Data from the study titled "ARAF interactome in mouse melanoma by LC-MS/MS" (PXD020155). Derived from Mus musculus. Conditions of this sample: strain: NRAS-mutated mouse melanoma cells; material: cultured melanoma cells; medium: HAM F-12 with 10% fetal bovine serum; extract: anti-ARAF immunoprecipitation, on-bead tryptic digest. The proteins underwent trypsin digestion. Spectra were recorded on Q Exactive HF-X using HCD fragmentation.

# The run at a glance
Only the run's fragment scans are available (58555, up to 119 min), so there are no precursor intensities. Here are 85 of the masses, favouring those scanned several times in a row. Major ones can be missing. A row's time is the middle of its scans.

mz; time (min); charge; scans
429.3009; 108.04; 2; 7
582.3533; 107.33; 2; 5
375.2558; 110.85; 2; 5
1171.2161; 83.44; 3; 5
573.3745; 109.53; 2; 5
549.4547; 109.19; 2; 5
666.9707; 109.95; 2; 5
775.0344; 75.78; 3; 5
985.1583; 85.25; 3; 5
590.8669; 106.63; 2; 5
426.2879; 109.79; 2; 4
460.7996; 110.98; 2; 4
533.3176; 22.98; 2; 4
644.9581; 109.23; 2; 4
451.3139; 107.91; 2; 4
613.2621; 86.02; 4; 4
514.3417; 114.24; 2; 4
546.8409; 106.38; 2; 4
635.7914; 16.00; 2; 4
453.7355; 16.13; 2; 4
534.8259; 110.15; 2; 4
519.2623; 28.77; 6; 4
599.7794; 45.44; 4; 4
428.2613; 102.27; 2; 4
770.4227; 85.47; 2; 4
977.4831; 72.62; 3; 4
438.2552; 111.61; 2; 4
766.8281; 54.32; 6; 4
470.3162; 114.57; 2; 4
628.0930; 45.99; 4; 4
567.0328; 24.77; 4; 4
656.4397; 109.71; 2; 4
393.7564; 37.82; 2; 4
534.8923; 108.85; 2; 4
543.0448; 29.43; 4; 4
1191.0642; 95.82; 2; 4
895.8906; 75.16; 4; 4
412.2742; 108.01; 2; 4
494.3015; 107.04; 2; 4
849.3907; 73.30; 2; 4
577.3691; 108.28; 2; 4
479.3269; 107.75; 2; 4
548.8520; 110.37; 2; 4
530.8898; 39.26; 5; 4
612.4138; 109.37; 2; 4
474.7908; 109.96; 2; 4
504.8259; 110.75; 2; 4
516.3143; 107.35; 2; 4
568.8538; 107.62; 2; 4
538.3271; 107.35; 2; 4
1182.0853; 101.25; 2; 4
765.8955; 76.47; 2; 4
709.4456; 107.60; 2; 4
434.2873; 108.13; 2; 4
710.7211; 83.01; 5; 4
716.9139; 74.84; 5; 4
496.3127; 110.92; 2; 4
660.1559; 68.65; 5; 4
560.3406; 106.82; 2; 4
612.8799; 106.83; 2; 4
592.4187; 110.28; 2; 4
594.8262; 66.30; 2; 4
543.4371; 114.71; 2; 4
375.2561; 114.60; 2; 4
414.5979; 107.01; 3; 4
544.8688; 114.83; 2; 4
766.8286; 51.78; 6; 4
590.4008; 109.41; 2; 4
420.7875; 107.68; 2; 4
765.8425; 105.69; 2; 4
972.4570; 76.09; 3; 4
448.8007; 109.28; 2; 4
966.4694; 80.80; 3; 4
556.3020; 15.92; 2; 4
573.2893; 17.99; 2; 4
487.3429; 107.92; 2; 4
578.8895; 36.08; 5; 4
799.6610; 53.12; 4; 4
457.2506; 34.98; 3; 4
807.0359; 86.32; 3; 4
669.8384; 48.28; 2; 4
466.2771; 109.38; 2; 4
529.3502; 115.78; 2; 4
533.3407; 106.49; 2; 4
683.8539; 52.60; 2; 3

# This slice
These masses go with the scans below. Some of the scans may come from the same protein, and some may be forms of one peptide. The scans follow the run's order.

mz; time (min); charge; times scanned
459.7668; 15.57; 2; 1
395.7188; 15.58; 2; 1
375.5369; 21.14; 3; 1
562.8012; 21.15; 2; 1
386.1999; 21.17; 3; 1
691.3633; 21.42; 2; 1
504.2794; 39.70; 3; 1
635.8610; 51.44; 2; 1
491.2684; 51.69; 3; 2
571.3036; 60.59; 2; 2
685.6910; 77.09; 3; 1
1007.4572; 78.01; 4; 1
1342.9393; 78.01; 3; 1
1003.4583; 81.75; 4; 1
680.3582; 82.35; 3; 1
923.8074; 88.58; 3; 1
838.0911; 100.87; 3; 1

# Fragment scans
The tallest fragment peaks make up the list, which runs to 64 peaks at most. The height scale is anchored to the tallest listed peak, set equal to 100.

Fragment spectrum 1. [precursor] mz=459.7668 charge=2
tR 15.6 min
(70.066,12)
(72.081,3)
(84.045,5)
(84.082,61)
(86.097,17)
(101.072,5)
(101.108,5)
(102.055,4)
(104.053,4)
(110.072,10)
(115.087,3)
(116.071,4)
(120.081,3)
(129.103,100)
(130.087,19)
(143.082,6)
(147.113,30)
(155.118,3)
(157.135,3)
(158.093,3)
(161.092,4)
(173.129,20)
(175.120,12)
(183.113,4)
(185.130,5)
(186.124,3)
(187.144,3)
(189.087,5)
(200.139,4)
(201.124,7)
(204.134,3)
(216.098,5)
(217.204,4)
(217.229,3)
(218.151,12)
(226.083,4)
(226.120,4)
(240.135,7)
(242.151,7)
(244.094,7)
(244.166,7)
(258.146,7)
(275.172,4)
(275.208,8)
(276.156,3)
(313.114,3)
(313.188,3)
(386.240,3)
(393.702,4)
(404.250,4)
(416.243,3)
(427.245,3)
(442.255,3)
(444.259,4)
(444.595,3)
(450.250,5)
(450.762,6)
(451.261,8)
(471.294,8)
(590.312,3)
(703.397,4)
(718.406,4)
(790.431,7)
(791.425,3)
Top candidate: KSLADEKK (prob. 0.99)
Peak annotations: 129.103 -> y(1)-H2O, 84.082 -> immonium K-NH3, 147.113 -> y(1), 130.087 -> y(1)-NH3, 86.097 -> immonium L/I, 275.208 -> y(2), 790.431 -> y(7), 258.146 -> b(5)++, 450.762 -> p-H2O++, 84.045 -> immonium E-H2O, 101.108 -> a(1), 102.055 -> immonium E, 703.397 -> y(6), 404.250 -> y(3), 386.240 -> y(3)-H2O, 590.312 -> y(5)

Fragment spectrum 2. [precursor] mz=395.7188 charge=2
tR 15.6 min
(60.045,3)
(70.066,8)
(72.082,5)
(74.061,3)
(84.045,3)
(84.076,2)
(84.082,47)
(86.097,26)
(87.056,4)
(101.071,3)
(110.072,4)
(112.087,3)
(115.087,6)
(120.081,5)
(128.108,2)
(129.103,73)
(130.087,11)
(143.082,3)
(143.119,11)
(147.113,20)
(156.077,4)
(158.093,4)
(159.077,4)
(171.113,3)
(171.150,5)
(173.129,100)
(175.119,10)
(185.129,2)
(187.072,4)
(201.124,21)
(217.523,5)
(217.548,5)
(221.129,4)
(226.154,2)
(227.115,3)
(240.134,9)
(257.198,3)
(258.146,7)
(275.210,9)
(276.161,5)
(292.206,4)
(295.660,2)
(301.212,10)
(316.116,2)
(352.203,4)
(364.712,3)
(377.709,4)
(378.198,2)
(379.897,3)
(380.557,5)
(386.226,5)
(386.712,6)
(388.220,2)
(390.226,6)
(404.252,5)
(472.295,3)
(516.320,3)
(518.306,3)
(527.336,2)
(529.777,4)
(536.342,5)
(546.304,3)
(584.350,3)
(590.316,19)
Compared with scan 1, the neutral mass is about 128.10 Da lighter. Shared peaks include scan 1's y(1), y(2), y(3) and y(5).
Top candidate: SLADEKK (prob. 0.95)
Peak annotations: 173.129 -> a(2), 129.103 -> y(1)-H2O, 84.082 -> immonium K-NH3, 86.097 -> immonium L/I, 201.124 -> b(2), 147.113 -> y(1), 590.316 -> y(5), 130.087 -> y(1)-NH3, 240.134 -> int EK-H2O, 275.210 -> y(2), 258.146 -> int EK, 386.712 -> p-H2O++, 404.252 -> y(3), 352.203 -> y(6)++, 159.077 -> int AD-CO, 187.072 -> int AD, 84.045 -> immonium E-H2O, 60.045 -> a(1), 257.198 -> y(2)-H2O, 295.660 -> y(5)++, 185.129 -> int LA, 316.116 -> int ADE

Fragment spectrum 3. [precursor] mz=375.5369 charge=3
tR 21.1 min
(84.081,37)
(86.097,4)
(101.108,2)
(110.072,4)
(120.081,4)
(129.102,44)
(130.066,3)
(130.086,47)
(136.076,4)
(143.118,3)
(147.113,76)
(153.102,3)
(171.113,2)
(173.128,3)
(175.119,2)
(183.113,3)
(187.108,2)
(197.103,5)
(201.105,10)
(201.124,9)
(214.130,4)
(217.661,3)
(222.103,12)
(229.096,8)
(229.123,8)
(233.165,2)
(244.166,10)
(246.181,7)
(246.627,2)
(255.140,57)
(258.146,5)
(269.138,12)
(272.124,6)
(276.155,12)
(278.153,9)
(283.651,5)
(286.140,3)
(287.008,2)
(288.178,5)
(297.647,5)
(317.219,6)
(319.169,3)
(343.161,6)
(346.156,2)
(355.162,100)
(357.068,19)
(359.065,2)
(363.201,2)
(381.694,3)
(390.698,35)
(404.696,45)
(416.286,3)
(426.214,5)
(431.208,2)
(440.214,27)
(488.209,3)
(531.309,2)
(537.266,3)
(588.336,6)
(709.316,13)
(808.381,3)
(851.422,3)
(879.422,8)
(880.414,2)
Top candidate: GRWHGDVAVK (prob. 0.99)
Peak annotations: 355.162 -> b(6)++, 147.113 -> y(1), 130.086 -> y(1)-NH3, 404.696 -> b(7)++, 129.102 -> y(1)-H2O, 84.081 -> immonium K-NH3, 440.214 -> b(8)++, 709.316 -> b(6), 269.138 -> b(4)++, 879.422 -> b(8), 246.181 -> y(2), 343.161 -> int GDVA, 588.336 -> y(6), 317.219 -> y(3), 272.124 -> int GDV, 197.103 -> b(2)-NH3, 297.647 -> b(5)++, 110.072 -> immonium H, 214.130 -> b(2), 416.286 -> y(4), 537.266 -> b(4), 851.422 -> a(8), 808.381 -> b(7), 143.118 -> int VA-CO, 286.140 -> int DVA, 171.113 -> int VA, 531.309 -> y(5), 101.108 -> immonium K, 346.156 -> b(6)-H2O++, 431.208 -> b(8)-H2O++, 363.201 -> y(7)++

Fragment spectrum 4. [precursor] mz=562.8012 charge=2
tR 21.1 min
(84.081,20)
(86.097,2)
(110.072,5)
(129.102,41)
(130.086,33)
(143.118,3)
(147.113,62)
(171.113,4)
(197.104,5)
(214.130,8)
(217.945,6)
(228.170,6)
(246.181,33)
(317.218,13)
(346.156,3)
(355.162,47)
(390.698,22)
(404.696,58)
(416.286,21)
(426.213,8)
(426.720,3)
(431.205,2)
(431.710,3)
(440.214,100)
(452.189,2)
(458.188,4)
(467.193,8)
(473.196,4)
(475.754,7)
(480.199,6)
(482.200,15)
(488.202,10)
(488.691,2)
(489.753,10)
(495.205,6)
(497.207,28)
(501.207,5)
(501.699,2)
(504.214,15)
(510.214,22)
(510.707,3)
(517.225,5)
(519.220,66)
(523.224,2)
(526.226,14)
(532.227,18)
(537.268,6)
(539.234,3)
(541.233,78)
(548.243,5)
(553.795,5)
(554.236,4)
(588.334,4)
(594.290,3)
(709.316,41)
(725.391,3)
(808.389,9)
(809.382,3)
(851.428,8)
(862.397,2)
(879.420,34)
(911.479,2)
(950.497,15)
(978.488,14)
Same neutral mass as scan 3, at another charge and at about the same time. The peaks in common include scan 3's b(7)++, b(8), b(8)++, y(1), y(2), y(3), y(4) and y(6).
Top candidate: GRWHGDVAVK (prob. 0.99)
Peak annotations: 440.214 -> b(8)++, 147.113 -> y(1), 404.696 -> b(7)++, 355.162 -> b(6)++, 129.102 -> y(1)-H2O, 709.316 -> b(6), 879.420 -> b(8), 130.086 -> y(1)-NH3, 246.181 -> y(2), 416.286 -> y(4), 84.081 -> immonium K-NH3, 950.497 -> a(9), 978.488 -> b(9), 317.218 -> y(3), 489.753 -> b(9)++, 808.389 -> b(7), 851.428 -> a(8), 214.130 -> b(2), 537.268 -> b(4), 228.170 -> y(2)-H2O, 553.795 -> p-H2O++, 197.104 -> b(2)-NH3, 110.072 -> immonium H, 171.113 -> int VA, 588.334 -> y(6), 143.118 -> int VA-CO, 594.290 -> b(5), 725.391 -> y(7), 346.156 -> b(6)-H2O++, 431.205 -> b(8)-H2O++, 862.397 -> b(8)-NH3, 911.479 -> y(8)

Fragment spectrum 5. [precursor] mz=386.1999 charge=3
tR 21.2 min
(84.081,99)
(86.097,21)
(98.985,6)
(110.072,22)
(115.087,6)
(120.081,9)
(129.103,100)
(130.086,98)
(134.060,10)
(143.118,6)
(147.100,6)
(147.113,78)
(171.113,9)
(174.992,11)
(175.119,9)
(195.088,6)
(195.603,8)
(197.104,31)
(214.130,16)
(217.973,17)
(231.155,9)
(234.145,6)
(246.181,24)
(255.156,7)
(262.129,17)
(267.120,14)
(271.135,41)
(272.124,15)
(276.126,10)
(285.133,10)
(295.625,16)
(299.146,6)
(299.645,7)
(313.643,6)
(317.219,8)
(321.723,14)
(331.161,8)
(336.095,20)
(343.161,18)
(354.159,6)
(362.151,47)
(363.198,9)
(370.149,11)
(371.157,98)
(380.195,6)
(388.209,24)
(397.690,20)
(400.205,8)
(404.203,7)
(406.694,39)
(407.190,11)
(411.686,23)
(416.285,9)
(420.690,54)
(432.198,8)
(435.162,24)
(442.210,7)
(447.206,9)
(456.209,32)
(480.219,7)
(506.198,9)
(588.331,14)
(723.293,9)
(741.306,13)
Relative to scan 3, this peptide measures about 31.99 Da heavier. The peaks in common include that scan's b(2), y(1), y(2), y(3), y(4), y(6) and y(7)++. Moved by the same mass, divided by the ion's charge: that scan's b(4)++ to 285.133, b(5)++ to 313.643, b(6) to 741.306, b(6)++ to 371.157, b(7)++ to 420.690.
Top candidate: GRW[+31.9898]HGDVAVK (prob. 0.90)
Peak annotations: 129.103 -> y(1)-H2O, 84.081 -> immonium K-NH3, 130.086 -> y(1)-NH3, 371.157 -> b(6)++, 147.113 -> y(1), 420.690 -> b(7)++, 362.151 -> b(6)-H2O++, 456.209 -> b(8)++, 197.104 -> b(2)-NH3, 246.181 -> y(2), 411.686 -> b(7)-H2O++, 110.072 -> immonium H, 343.161 -> int GDVA, 214.130 -> b(2), 272.124 -> int GDV, 588.331 -> y(6), 741.306 -> b(6), 276.126 -> b(4)-H2O++, 285.133 -> b(4)++, 447.206 -> b(8)-H2O++, 723.293 -> b(6)-H2O, 171.113 -> int VA, 363.198 -> y(7)++, 416.285 -> y(4), 317.219 -> y(3), 432.198 -> b(3), 404.203 -> a(3), 380.195 -> p-H2O+++, 143.118 -> int VA-CO, 313.643 -> b(5)++, 195.088 -> int HG

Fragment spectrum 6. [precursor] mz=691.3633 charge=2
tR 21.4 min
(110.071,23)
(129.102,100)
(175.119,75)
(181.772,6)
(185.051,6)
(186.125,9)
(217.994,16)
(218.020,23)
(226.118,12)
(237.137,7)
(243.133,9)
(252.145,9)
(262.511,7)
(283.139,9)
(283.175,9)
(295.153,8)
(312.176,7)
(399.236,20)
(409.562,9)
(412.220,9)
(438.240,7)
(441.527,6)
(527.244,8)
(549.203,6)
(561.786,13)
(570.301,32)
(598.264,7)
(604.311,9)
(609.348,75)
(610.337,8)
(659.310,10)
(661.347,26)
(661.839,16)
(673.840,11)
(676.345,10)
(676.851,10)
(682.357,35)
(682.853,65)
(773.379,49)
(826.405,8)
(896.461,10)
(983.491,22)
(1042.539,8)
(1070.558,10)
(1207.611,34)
Top candidate: IERSASEPSLHR (prob. 0.99)
Peak annotations: 175.119 -> y(1), 609.348 -> y(5), 682.853 -> p-NH3++, 773.379 -> b(7), 682.357 -> p-H2O++, 1207.611 -> b(11), 570.301 -> y(10)++, 110.071 -> immonium H, 983.491 -> y(9), 399.236 -> b(3), 561.786 -> y(10)-NH3++, 1070.558 -> b(10), 896.461 -> y(8), 243.133 -> b(2), 604.311 -> b(11)++, 295.153 -> y(2)-NH3, 312.176 -> y(2)

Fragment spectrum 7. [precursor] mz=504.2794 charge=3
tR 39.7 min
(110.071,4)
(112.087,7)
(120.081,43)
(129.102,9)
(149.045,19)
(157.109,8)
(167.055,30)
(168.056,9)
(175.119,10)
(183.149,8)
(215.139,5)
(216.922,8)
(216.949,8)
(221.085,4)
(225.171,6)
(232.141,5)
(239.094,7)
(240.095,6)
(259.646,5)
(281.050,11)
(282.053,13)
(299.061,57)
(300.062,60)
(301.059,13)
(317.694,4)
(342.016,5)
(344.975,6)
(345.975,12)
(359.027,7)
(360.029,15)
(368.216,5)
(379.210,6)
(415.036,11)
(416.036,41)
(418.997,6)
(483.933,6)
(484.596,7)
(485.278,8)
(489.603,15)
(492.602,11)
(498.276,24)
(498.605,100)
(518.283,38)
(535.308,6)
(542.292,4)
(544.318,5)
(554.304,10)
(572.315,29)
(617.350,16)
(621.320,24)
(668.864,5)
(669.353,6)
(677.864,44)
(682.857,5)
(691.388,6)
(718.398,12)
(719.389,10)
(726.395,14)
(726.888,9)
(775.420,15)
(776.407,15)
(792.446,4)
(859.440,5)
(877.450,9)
Top candidate: RIGTGSFGTVFRGR (prob. 0.99)
Peak annotations: 498.605 -> p-NH3+++, 677.864 -> y(13)++, 120.081 -> immonium F, 518.283 -> y(4)-NH3, 572.315 -> b(6), 498.276 -> p-H2O+++, 621.320 -> y(12)++, 617.350 -> y(5)-NH3, 776.407 -> b(8), 775.420 -> y(7)-NH3, 718.398 -> y(6)-NH3, 719.389 -> b(7), 554.304 -> b(6)-H2O, 175.119 -> y(1), 877.450 -> b(9), 157.109 -> y(1)-H2O, 485.278 -> b(5), 112.087 -> immonium R-NH3, 535.308 -> y(4), 691.388 -> a(7), 669.353 -> y(13)-NH3++, 668.864 -> b(13)++, 232.141 -> y(2), 259.646 -> y(4)-NH3++, 859.440 -> b(9)-H2O, 544.318 -> a(6), 368.216 -> y(6)++, 792.446 -> y(7), 317.694 -> y(5)++, 542.292 -> y(10)++

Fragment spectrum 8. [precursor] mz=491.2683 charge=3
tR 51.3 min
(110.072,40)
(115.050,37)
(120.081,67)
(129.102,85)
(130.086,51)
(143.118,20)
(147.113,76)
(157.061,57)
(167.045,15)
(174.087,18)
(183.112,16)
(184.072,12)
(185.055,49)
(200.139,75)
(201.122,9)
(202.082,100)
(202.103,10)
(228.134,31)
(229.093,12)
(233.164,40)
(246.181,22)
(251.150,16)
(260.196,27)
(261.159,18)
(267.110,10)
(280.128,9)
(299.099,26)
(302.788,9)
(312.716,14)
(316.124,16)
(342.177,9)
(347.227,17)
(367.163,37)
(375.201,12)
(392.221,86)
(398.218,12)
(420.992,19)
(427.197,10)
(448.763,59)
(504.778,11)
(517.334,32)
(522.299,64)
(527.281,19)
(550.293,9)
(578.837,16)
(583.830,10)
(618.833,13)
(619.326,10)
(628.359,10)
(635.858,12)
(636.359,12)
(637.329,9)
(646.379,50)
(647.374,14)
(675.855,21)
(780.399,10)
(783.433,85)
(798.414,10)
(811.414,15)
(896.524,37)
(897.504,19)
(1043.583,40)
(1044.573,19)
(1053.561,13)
Top candidate: SNNIFLHEGLTVK (prob. 0.99)
Peak annotations: 202.082 -> b(2), 392.221 -> y(7)++, 129.102 -> y(1)-H2O, 783.433 -> y(7), 147.113 -> y(1), 200.139 -> int NI-CO, 120.081 -> immonium F, 522.299 -> y(9)++, 448.763 -> y(8)++, 130.086 -> y(1)-NH3, 646.379 -> y(6), 185.055 -> b(2)-NH3, 233.164 -> int IF-CO, 1043.583 -> y(9), 110.072 -> immonium H, 896.524 -> y(8), 517.334 -> y(5), 228.134 -> int NI, 299.099 -> b(3)-NH3, 246.181 -> y(2), 261.159 -> int IF, 174.087 -> a(2), 347.227 -> y(3), 183.112 -> int TV-H2O, 578.837 -> y(10)++, 251.150 -> int LH, 316.124 -> b(3), 398.218 -> int FLH, 184.072 -> b(2)-H2O, 375.201 -> int NIF, 636.359 -> y(11)++ iso1, 635.858 -> y(11)++, 229.093 -> int NN, 628.359 -> y(6)-H2O, 267.110 -> int HE, 342.177 -> int NNI, 201.122 -> int TV

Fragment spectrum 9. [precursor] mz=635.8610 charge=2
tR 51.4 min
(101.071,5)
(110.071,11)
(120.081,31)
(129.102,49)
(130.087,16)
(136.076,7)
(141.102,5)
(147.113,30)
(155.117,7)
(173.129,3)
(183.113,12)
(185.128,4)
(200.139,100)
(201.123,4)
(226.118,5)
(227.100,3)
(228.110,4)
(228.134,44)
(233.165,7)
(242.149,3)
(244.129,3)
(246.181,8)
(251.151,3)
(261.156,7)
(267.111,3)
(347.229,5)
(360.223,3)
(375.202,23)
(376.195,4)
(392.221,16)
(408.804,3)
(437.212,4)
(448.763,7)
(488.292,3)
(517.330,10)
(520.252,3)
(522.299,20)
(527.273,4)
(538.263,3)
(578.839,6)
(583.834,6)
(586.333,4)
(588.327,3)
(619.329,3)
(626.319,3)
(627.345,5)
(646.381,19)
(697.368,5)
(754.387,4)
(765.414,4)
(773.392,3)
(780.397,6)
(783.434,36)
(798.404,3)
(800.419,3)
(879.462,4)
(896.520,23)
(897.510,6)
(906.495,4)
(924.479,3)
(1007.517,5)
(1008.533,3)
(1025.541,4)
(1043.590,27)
Compared with scan 8, the neutral mass is about 201.08 Da lighter. Shared peaks include that scan's y(6), y(7), y(7)++, y(8), y(8)++, y(9), y(9)++ and y(10)++.
Top candidate: NIFLHEGLTVK (prob. 0.99)
Peak annotations: 200.139 -> a(2), 129.102 -> y(1)-H2O, 228.134 -> b(2), 783.434 -> y(7), 120.081 -> immonium F, 147.113 -> y(1), 1043.590 -> y(9), 896.520 -> y(8), 375.202 -> b(3), 522.299 -> y(9)++, 646.381 -> y(6), 130.087 -> y(1)-NH3, 392.221 -> y(7)++, 183.113 -> int TV-H2O, 110.071 -> immonium H, 517.330 -> y(5), 246.181 -> y(2), 448.763 -> y(8)++, 578.839 -> y(10)++, 627.345 -> p-NH3++, 347.229 -> y(3), 1025.541 -> b(9), 754.387 -> b(6), 201.123 -> int TV, 437.212 -> int LHEG, 267.111 -> int HE, 251.151 -> int LH, 173.129 -> int TV-CO

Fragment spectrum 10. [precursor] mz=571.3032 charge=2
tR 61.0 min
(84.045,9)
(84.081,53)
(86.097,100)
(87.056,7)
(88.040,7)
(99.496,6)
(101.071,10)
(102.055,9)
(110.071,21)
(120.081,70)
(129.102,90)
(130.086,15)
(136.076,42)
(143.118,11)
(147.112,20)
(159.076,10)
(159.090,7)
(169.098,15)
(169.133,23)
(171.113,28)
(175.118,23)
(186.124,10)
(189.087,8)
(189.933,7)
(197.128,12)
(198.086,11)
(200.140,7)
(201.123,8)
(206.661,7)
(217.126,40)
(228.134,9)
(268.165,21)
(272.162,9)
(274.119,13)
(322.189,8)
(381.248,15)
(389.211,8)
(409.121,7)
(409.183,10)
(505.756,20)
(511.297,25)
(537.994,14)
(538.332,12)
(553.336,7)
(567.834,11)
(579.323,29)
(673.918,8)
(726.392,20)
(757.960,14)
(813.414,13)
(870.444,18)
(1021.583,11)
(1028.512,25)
Top candidate: IGTGSFGTVFR (prob. 0.99)
Peak annotations: 86.097 -> immonium L/I, 120.081 -> immonium F, 579.323 -> y(5), 171.113 -> b(2), 1028.512 -> y(10), 175.118 -> y(1), 726.392 -> y(6), 505.756 -> y(10)-H2O++, 870.444 -> y(8), 143.118 -> a(2), 272.162 -> b(3), 322.189 -> y(2)

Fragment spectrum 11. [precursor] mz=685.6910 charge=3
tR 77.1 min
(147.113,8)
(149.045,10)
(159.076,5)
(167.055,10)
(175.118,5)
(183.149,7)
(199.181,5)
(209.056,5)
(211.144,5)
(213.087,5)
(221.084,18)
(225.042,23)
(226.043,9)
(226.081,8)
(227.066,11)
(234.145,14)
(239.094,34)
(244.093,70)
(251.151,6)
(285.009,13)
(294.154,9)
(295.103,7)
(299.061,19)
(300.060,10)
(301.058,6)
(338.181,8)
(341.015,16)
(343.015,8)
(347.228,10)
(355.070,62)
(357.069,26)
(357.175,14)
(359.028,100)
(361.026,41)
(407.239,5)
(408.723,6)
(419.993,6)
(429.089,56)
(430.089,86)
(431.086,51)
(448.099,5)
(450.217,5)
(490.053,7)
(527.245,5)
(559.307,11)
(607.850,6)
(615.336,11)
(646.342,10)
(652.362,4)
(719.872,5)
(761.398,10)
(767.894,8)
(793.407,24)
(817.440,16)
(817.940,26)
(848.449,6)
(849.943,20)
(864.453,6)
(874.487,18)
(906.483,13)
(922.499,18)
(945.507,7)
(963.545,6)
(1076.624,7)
Top candidate: DQIIFM[+15.9949]VGRGYLSPDLSK (prob. 0.99)
Peak annotations: 244.093 -> b(2), 793.407 -> y(14)++, 849.943 -> y(15)++, 874.487 -> y(16)-CH4SO++, 922.499 -> y(8), 234.145 -> y(2), 357.175 -> b(3), 906.483 -> y(16)++, 227.066 -> b(2)-NH3, 559.307 -> y(5), 646.342 -> y(6), 347.228 -> y(3), 147.113 -> y(1), 226.081 -> b(2)-H2O, 719.872 -> y(13)++

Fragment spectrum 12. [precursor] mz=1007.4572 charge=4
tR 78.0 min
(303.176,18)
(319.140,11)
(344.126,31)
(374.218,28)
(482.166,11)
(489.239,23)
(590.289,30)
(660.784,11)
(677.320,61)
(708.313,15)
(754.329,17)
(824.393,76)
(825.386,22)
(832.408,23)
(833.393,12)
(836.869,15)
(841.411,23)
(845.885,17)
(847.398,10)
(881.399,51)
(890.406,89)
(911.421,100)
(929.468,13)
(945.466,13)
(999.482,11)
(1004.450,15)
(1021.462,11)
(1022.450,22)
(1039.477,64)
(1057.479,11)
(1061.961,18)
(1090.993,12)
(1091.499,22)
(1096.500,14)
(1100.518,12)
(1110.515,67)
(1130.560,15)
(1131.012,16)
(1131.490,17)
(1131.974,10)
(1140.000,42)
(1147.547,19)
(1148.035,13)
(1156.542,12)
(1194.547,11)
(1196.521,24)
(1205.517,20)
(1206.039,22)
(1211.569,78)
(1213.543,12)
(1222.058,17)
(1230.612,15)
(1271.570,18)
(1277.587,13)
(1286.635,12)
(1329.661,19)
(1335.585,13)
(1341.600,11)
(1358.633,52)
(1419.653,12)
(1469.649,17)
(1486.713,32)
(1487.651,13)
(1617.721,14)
Top candidate: IRS[+79.9663]TSTPNVHM[+15.9949]VSTTAPMDSSLMQFTAQSFSTDAAGR (prob. 0.30); IRSTST[+79.9663]PNVHM[+15.9949]VSTTAPMDSSLMQFTAQSFSTDAAGR (prob. 0.25); IRSTS[+79.9663]TPNVHM[+15.9949]VSTTAPMDSSLMQFTAQSFSTDAAGR (prob. 0.20); IRST[+79.9663]STPNVHM[+15.9949]VSTTAPMDSSLMQFTAQSFSTDAAGR (prob. 0.10); something unlisted (prob. 0.15)
The doubt is over which residue is modified.
Peak annotations (first sequence): 911.421 -> y(9), 890.406 -> b(16)++, 1211.569 -> y(12), 824.393 -> y(8), 1110.515 -> y(11), 1039.477 -> y(10), 677.320 -> y(7), 1358.633 -> y(13), 881.399 -> b(16)-H2O++, 1140.000 -> b(21)-H2O++, 1486.713 -> y(14), 344.126 -> int PMD, 590.289 -> y(6), 374.218 -> y(4), 1196.521 -> b(22)-H2O++, 841.411 -> b(16)-H3PO4++, 489.239 -> y(5), 1022.450 -> y(10)-NH3, 303.176 -> y(3), 1061.961 -> b(19)++, 845.885 -> b(15)-H2O++, 1222.058 -> b(23)-H3PO4++, 1469.649 -> y(14)-NH3, 708.313 -> b(19)+++, 1004.450 -> b(18)++, 1617.721 -> y(15), 1487.651 -> y(28)-NH3++, 1156.542 -> b(22)-H3PO4++, 1419.653 -> b(12), 1021.462 -> y(10)-H2O, 660.784 -> b(11)++, 1341.600 -> y(13)-NH3, 1194.547 -> y(12)-NH3

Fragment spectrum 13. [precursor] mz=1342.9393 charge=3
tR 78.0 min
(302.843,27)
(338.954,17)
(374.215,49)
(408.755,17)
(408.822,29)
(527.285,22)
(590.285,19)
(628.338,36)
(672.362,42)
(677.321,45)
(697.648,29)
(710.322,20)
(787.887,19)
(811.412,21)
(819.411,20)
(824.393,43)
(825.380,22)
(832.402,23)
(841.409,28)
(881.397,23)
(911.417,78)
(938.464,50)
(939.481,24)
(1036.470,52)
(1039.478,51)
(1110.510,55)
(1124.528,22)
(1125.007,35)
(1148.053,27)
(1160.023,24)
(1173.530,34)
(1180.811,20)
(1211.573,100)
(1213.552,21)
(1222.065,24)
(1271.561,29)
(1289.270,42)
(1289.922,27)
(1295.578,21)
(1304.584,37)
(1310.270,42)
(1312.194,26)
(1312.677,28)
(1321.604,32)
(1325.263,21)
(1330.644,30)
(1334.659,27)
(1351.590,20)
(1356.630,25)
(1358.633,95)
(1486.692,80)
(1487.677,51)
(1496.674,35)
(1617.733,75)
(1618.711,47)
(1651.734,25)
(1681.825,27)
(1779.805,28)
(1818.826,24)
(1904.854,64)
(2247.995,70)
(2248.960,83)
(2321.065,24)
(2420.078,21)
Top candidate: IRSTS[+79.9663]TPNVHM[+15.9949]VSTTAPMDSSLMQFTAQSFSTDAAGR (prob. 0.30); IRSTST[+79.9663]PNVHM[+15.9949]VSTTAPMDSSLMQFTAQSFSTDAAGR (prob. 0.30); IRS[+79.9663]TSTPNVHM[+15.9949]VSTTAPMDSSLMQFTAQSFSTDAAGR (prob. 0.20); IRST[+79.9663]STPNVHM[+15.9949]VSTTAPMDSSLMQFTAQSFSTDAAGR (prob. 0.10)
The doubt is over which residue is modified.
Peak annotations (first sequence): 1211.573 -> y(12), 1358.633 -> y(13), 1486.692 -> y(14), 911.417 -> y(9), 1617.733 -> y(15), 2247.995 -> y(21), 1904.854 -> y(18), 1110.510 -> y(11), 1036.470 -> b(9), 1487.677 -> y(28)-NH3++, 1039.478 -> y(10), 374.215 -> y(4), 677.321 -> y(7), 824.393 -> y(8), 1310.270 -> p-H3PO4+++, 1304.584 -> y(25)++, 628.338 -> b(6)-H3PO4, 1173.530 -> b(10), 1321.604 -> p-CH4SO+++, 1779.805 -> b(16), 841.409 -> b(16)-H3PO4++, 1681.825 -> b(16)-H3PO4, 1160.023 -> y(22)++, 1222.065 -> b(23)-H3PO4++, 881.397 -> b(16)-H2O++, 527.285 -> b(5)-H3PO4, 2420.078 -> y(23), 1295.578 -> y(25)-H2O++, 710.322 -> b(12)++, 590.285 -> y(6)

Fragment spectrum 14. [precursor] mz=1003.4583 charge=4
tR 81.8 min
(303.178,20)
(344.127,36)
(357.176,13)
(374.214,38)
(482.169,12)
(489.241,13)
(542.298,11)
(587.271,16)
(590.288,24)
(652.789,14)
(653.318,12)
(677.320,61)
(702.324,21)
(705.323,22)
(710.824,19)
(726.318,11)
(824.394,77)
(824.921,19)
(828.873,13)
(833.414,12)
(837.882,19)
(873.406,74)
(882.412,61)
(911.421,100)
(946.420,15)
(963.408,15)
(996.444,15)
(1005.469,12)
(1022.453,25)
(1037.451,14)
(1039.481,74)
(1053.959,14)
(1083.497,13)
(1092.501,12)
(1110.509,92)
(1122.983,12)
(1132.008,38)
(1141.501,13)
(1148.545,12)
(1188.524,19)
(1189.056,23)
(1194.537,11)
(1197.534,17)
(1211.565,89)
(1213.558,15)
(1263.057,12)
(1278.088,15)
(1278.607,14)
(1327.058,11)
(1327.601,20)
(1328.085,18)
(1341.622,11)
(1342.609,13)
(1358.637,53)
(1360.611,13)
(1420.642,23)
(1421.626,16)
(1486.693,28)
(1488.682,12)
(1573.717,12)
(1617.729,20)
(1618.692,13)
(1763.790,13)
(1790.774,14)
Top candidate: IRSTST[+79.9663]PNVHMVSTTAPMDSSLMQFTAQSFSTDAAGR (prob. 0.30); IRS[+79.9663]TSTPNVHMVSTTAPMDSSLMQFTAQSFSTDAAGR (prob. 0.30); IRSTS[+79.9663]TPNVHMVSTTAPMDSSLMQFTAQSFSTDAAGR (prob. 0.25); IRST[+79.9663]STPNVHMVSTTAPMDSSLMQFTAQSFSTDAAGR (prob. 0.10)
The doubt is over which residue is modified.
Peak annotations (first sequence): 911.421 -> y(9), 1110.509 -> y(11), 1211.565 -> y(12), 824.394 -> y(8), 873.406 -> b(16)-H2O++, 1039.481 -> y(10), 882.412 -> b(16)++, 677.320 -> y(7), 1358.637 -> y(13), 374.214 -> y(4), 1132.008 -> b(21)-H2O++, 344.127 -> int PMD, 1486.693 -> y(14), 1022.453 -> y(10)-NH3, 590.288 -> y(6), 702.324 -> b(12)++, 303.178 -> y(3), 1617.729 -> y(15), 837.882 -> b(15)-H2O++, 1188.524 -> b(22)-H2O++, 1197.534 -> b(22)++, 587.271 -> b(10)++, 996.444 -> b(18)++, 1278.088 -> b(24)-H3PO4++, 1053.959 -> b(19)++, 652.789 -> b(11)++, 1763.790 -> b(16), 489.241 -> y(5), 1573.717 -> b(14)-H2O, 1092.501 -> y(11)-H2O, 1263.057 -> b(23)++, 833.414 -> b(16)-H3PO4++, 1148.545 -> b(22)-H3PO4++, 1341.622 -> y(13)-NH3, 726.318 -> b(6), 1194.537 -> y(12)-NH3

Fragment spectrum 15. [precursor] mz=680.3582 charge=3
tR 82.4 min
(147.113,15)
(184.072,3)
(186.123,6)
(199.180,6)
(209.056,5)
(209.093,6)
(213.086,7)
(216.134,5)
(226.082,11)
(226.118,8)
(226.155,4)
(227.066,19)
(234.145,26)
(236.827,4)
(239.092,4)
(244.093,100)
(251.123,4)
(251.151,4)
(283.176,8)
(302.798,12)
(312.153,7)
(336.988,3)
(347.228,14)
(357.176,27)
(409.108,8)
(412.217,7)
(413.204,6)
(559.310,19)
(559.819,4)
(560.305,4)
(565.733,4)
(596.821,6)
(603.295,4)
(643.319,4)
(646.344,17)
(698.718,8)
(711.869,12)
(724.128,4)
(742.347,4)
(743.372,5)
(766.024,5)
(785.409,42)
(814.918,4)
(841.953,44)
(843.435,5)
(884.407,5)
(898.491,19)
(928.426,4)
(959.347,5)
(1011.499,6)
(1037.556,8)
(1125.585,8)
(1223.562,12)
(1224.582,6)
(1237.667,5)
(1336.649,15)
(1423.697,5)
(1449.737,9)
Relative to scan 11, this peptide measures about 16.00 Da lighter. Recurring here: scan 11's b(2), b(3), y(1), y(2), y(3), y(5) and y(6). Moved by the same mass, divided by the ion's charge: scan 11's y(13)++ to 711.869, y(14)++ to 785.409, y(15)++ to 841.953, y(16)++ to 898.491.
Top candidate: DQIIFMVGRGYLSPDLSK (prob. 0.99)
Peak annotations: 244.093 -> b(2), 841.953 -> y(15)++, 785.409 -> y(14)++, 357.176 -> b(3), 234.145 -> y(2), 898.491 -> y(16)++, 227.066 -> b(2)-NH3, 559.310 -> y(5), 646.344 -> y(6), 147.113 -> y(1), 347.228 -> y(3), 711.869 -> y(13)++, 226.082 -> b(2)-H2O, 213.086 -> int PD, 596.821 -> y(11)++, 413.204 -> int LSPD, 216.134 -> y(2)-H2O

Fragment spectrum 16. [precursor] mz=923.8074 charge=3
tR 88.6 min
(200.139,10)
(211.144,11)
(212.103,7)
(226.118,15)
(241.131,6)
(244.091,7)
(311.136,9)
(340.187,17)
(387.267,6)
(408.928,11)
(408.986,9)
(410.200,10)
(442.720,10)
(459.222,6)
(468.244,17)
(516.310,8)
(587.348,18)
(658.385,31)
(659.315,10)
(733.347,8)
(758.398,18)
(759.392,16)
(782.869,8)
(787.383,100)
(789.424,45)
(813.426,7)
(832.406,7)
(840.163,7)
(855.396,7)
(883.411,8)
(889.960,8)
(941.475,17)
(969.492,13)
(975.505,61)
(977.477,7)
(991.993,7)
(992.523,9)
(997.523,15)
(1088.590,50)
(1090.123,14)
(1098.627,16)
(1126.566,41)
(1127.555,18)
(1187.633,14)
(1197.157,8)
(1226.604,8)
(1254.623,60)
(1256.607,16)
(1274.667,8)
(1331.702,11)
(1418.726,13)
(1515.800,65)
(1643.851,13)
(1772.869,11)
Top candidate: TRWSGAQPLEQPSGSVLWMAAEVIR (prob. 0.99)
Peak annotations: 787.383 -> b(7), 1515.800 -> y(14), 975.505 -> y(8), 1254.623 -> b(11), 1088.590 -> y(9), 789.424 -> y(7), 1126.566 -> b(10), 658.385 -> y(6), 1127.555 -> b(21)++, 758.398 -> y(14)++, 587.348 -> y(5), 468.244 -> int QPLE, 340.187 -> int PLE, 997.523 -> b(9), 226.118 -> int QP, 1418.726 -> y(13), 1643.851 -> y(15), 1772.869 -> y(16), 211.144 -> int PL, 1331.702 -> y(12), 442.720 -> b(8)++, 659.315 -> b(6), 516.310 -> y(4), 1274.667 -> y(11), 782.869 -> b(15)-H2O++, 832.406 -> b(16)-H2O++, 813.426 -> y(15)-H2O++, 241.131 -> b(2)-NH3, 387.267 -> y(3)

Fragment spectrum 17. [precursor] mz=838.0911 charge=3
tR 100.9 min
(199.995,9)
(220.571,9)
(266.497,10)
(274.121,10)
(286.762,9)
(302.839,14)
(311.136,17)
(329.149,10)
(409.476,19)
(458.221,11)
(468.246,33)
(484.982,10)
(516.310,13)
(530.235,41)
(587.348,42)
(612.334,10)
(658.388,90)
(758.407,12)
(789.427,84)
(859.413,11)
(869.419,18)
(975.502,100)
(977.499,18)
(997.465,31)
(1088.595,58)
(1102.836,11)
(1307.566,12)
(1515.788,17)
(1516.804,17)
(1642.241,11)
Compared with scan 16, this peptide measures about 257.15 Da lighter. Recurring here: scan 16's y(4), y(5), y(6), y(7), y(8), y(9), y(14) and y(14)++. Shifted by that mass: that scan's b(7) to 530.235 (b(5) here), b(10) to 869.419 (b(8) here), b(11) to 997.465 (b(9) here).
Top candidate: WSGAQPLEQPSGSVLWMAAEVIR (prob. 0.90)
Peak annotations: 975.502 -> y(8), 658.388 -> y(6), 789.427 -> y(7), 1088.595 -> y(9), 587.348 -> y(5), 530.235 -> b(5), 468.246 -> int QPLE, 997.465 -> b(9), 869.419 -> b(8), 1516.804 -> y(14) iso1, 1515.788 -> y(14), 516.310 -> y(4), 758.407 -> y(14)++, 274.121 -> b(2)

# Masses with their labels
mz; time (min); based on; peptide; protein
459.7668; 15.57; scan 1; KSLADEKK; Araf
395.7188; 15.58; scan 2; SLADEKK; Araf
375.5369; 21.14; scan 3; GRWHGDVAVK; Araf
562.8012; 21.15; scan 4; GRWHGDVAVK; Araf
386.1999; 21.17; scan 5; GRW[+31.9898]HGDVAVK; Araf
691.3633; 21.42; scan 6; IERSASEPSLHR; Araf
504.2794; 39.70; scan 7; RIGTGSFGTVFRGR; Araf
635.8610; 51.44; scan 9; NIFLHEGLTVK; Araf (or a close relative)
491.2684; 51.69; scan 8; SNNIFLHEGLTVK; Araf (or a close relative)
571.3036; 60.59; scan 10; IGTGSFGTVFR; Araf
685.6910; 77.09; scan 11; DQIIFM[+15.9949]VGRGYLSPDLSK; Araf (or a close relative)
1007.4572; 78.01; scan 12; IRS[+79.9663]TSTPNVHM[+15.9949]VSTTAPMDSSLMQFTAQSFSTDAAGR (site uncertain); Araf
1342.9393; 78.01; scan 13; IRSTS[+79.9663]TPNVHM[+15.9949]VSTTAPMDSSLMQFTAQSFSTDAAGR (site uncertain); Araf
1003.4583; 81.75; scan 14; IRSTST[+79.9663]PNVHMVSTTAPMDSSLMQFTAQSFSTDAAGR (site uncertain); Araf
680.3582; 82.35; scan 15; DQIIFMVGRGYLSPDLSK; Araf (or a close relative)
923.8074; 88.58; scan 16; TRWSGAQPLEQPSGSVLWMAAEVIR; Araf
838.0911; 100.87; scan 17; WSGAQPLEQPSGSVLWMAAEVIR; Araf

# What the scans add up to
- Scans 1, 2, 3, 4, 5, 6, 7, 8, 9, 10, 11, 12, 13, 14, 15, 16 and 17: 12 peptides of Serine/threonine-protein kinase A-Raf (Araf, P04627). These scans cover residues 210-246, 280-287, 313-334, 430-442, 453-477, 514-531 and 575-586 of its 604 residues. 3 of the peptides could also come from a close relative.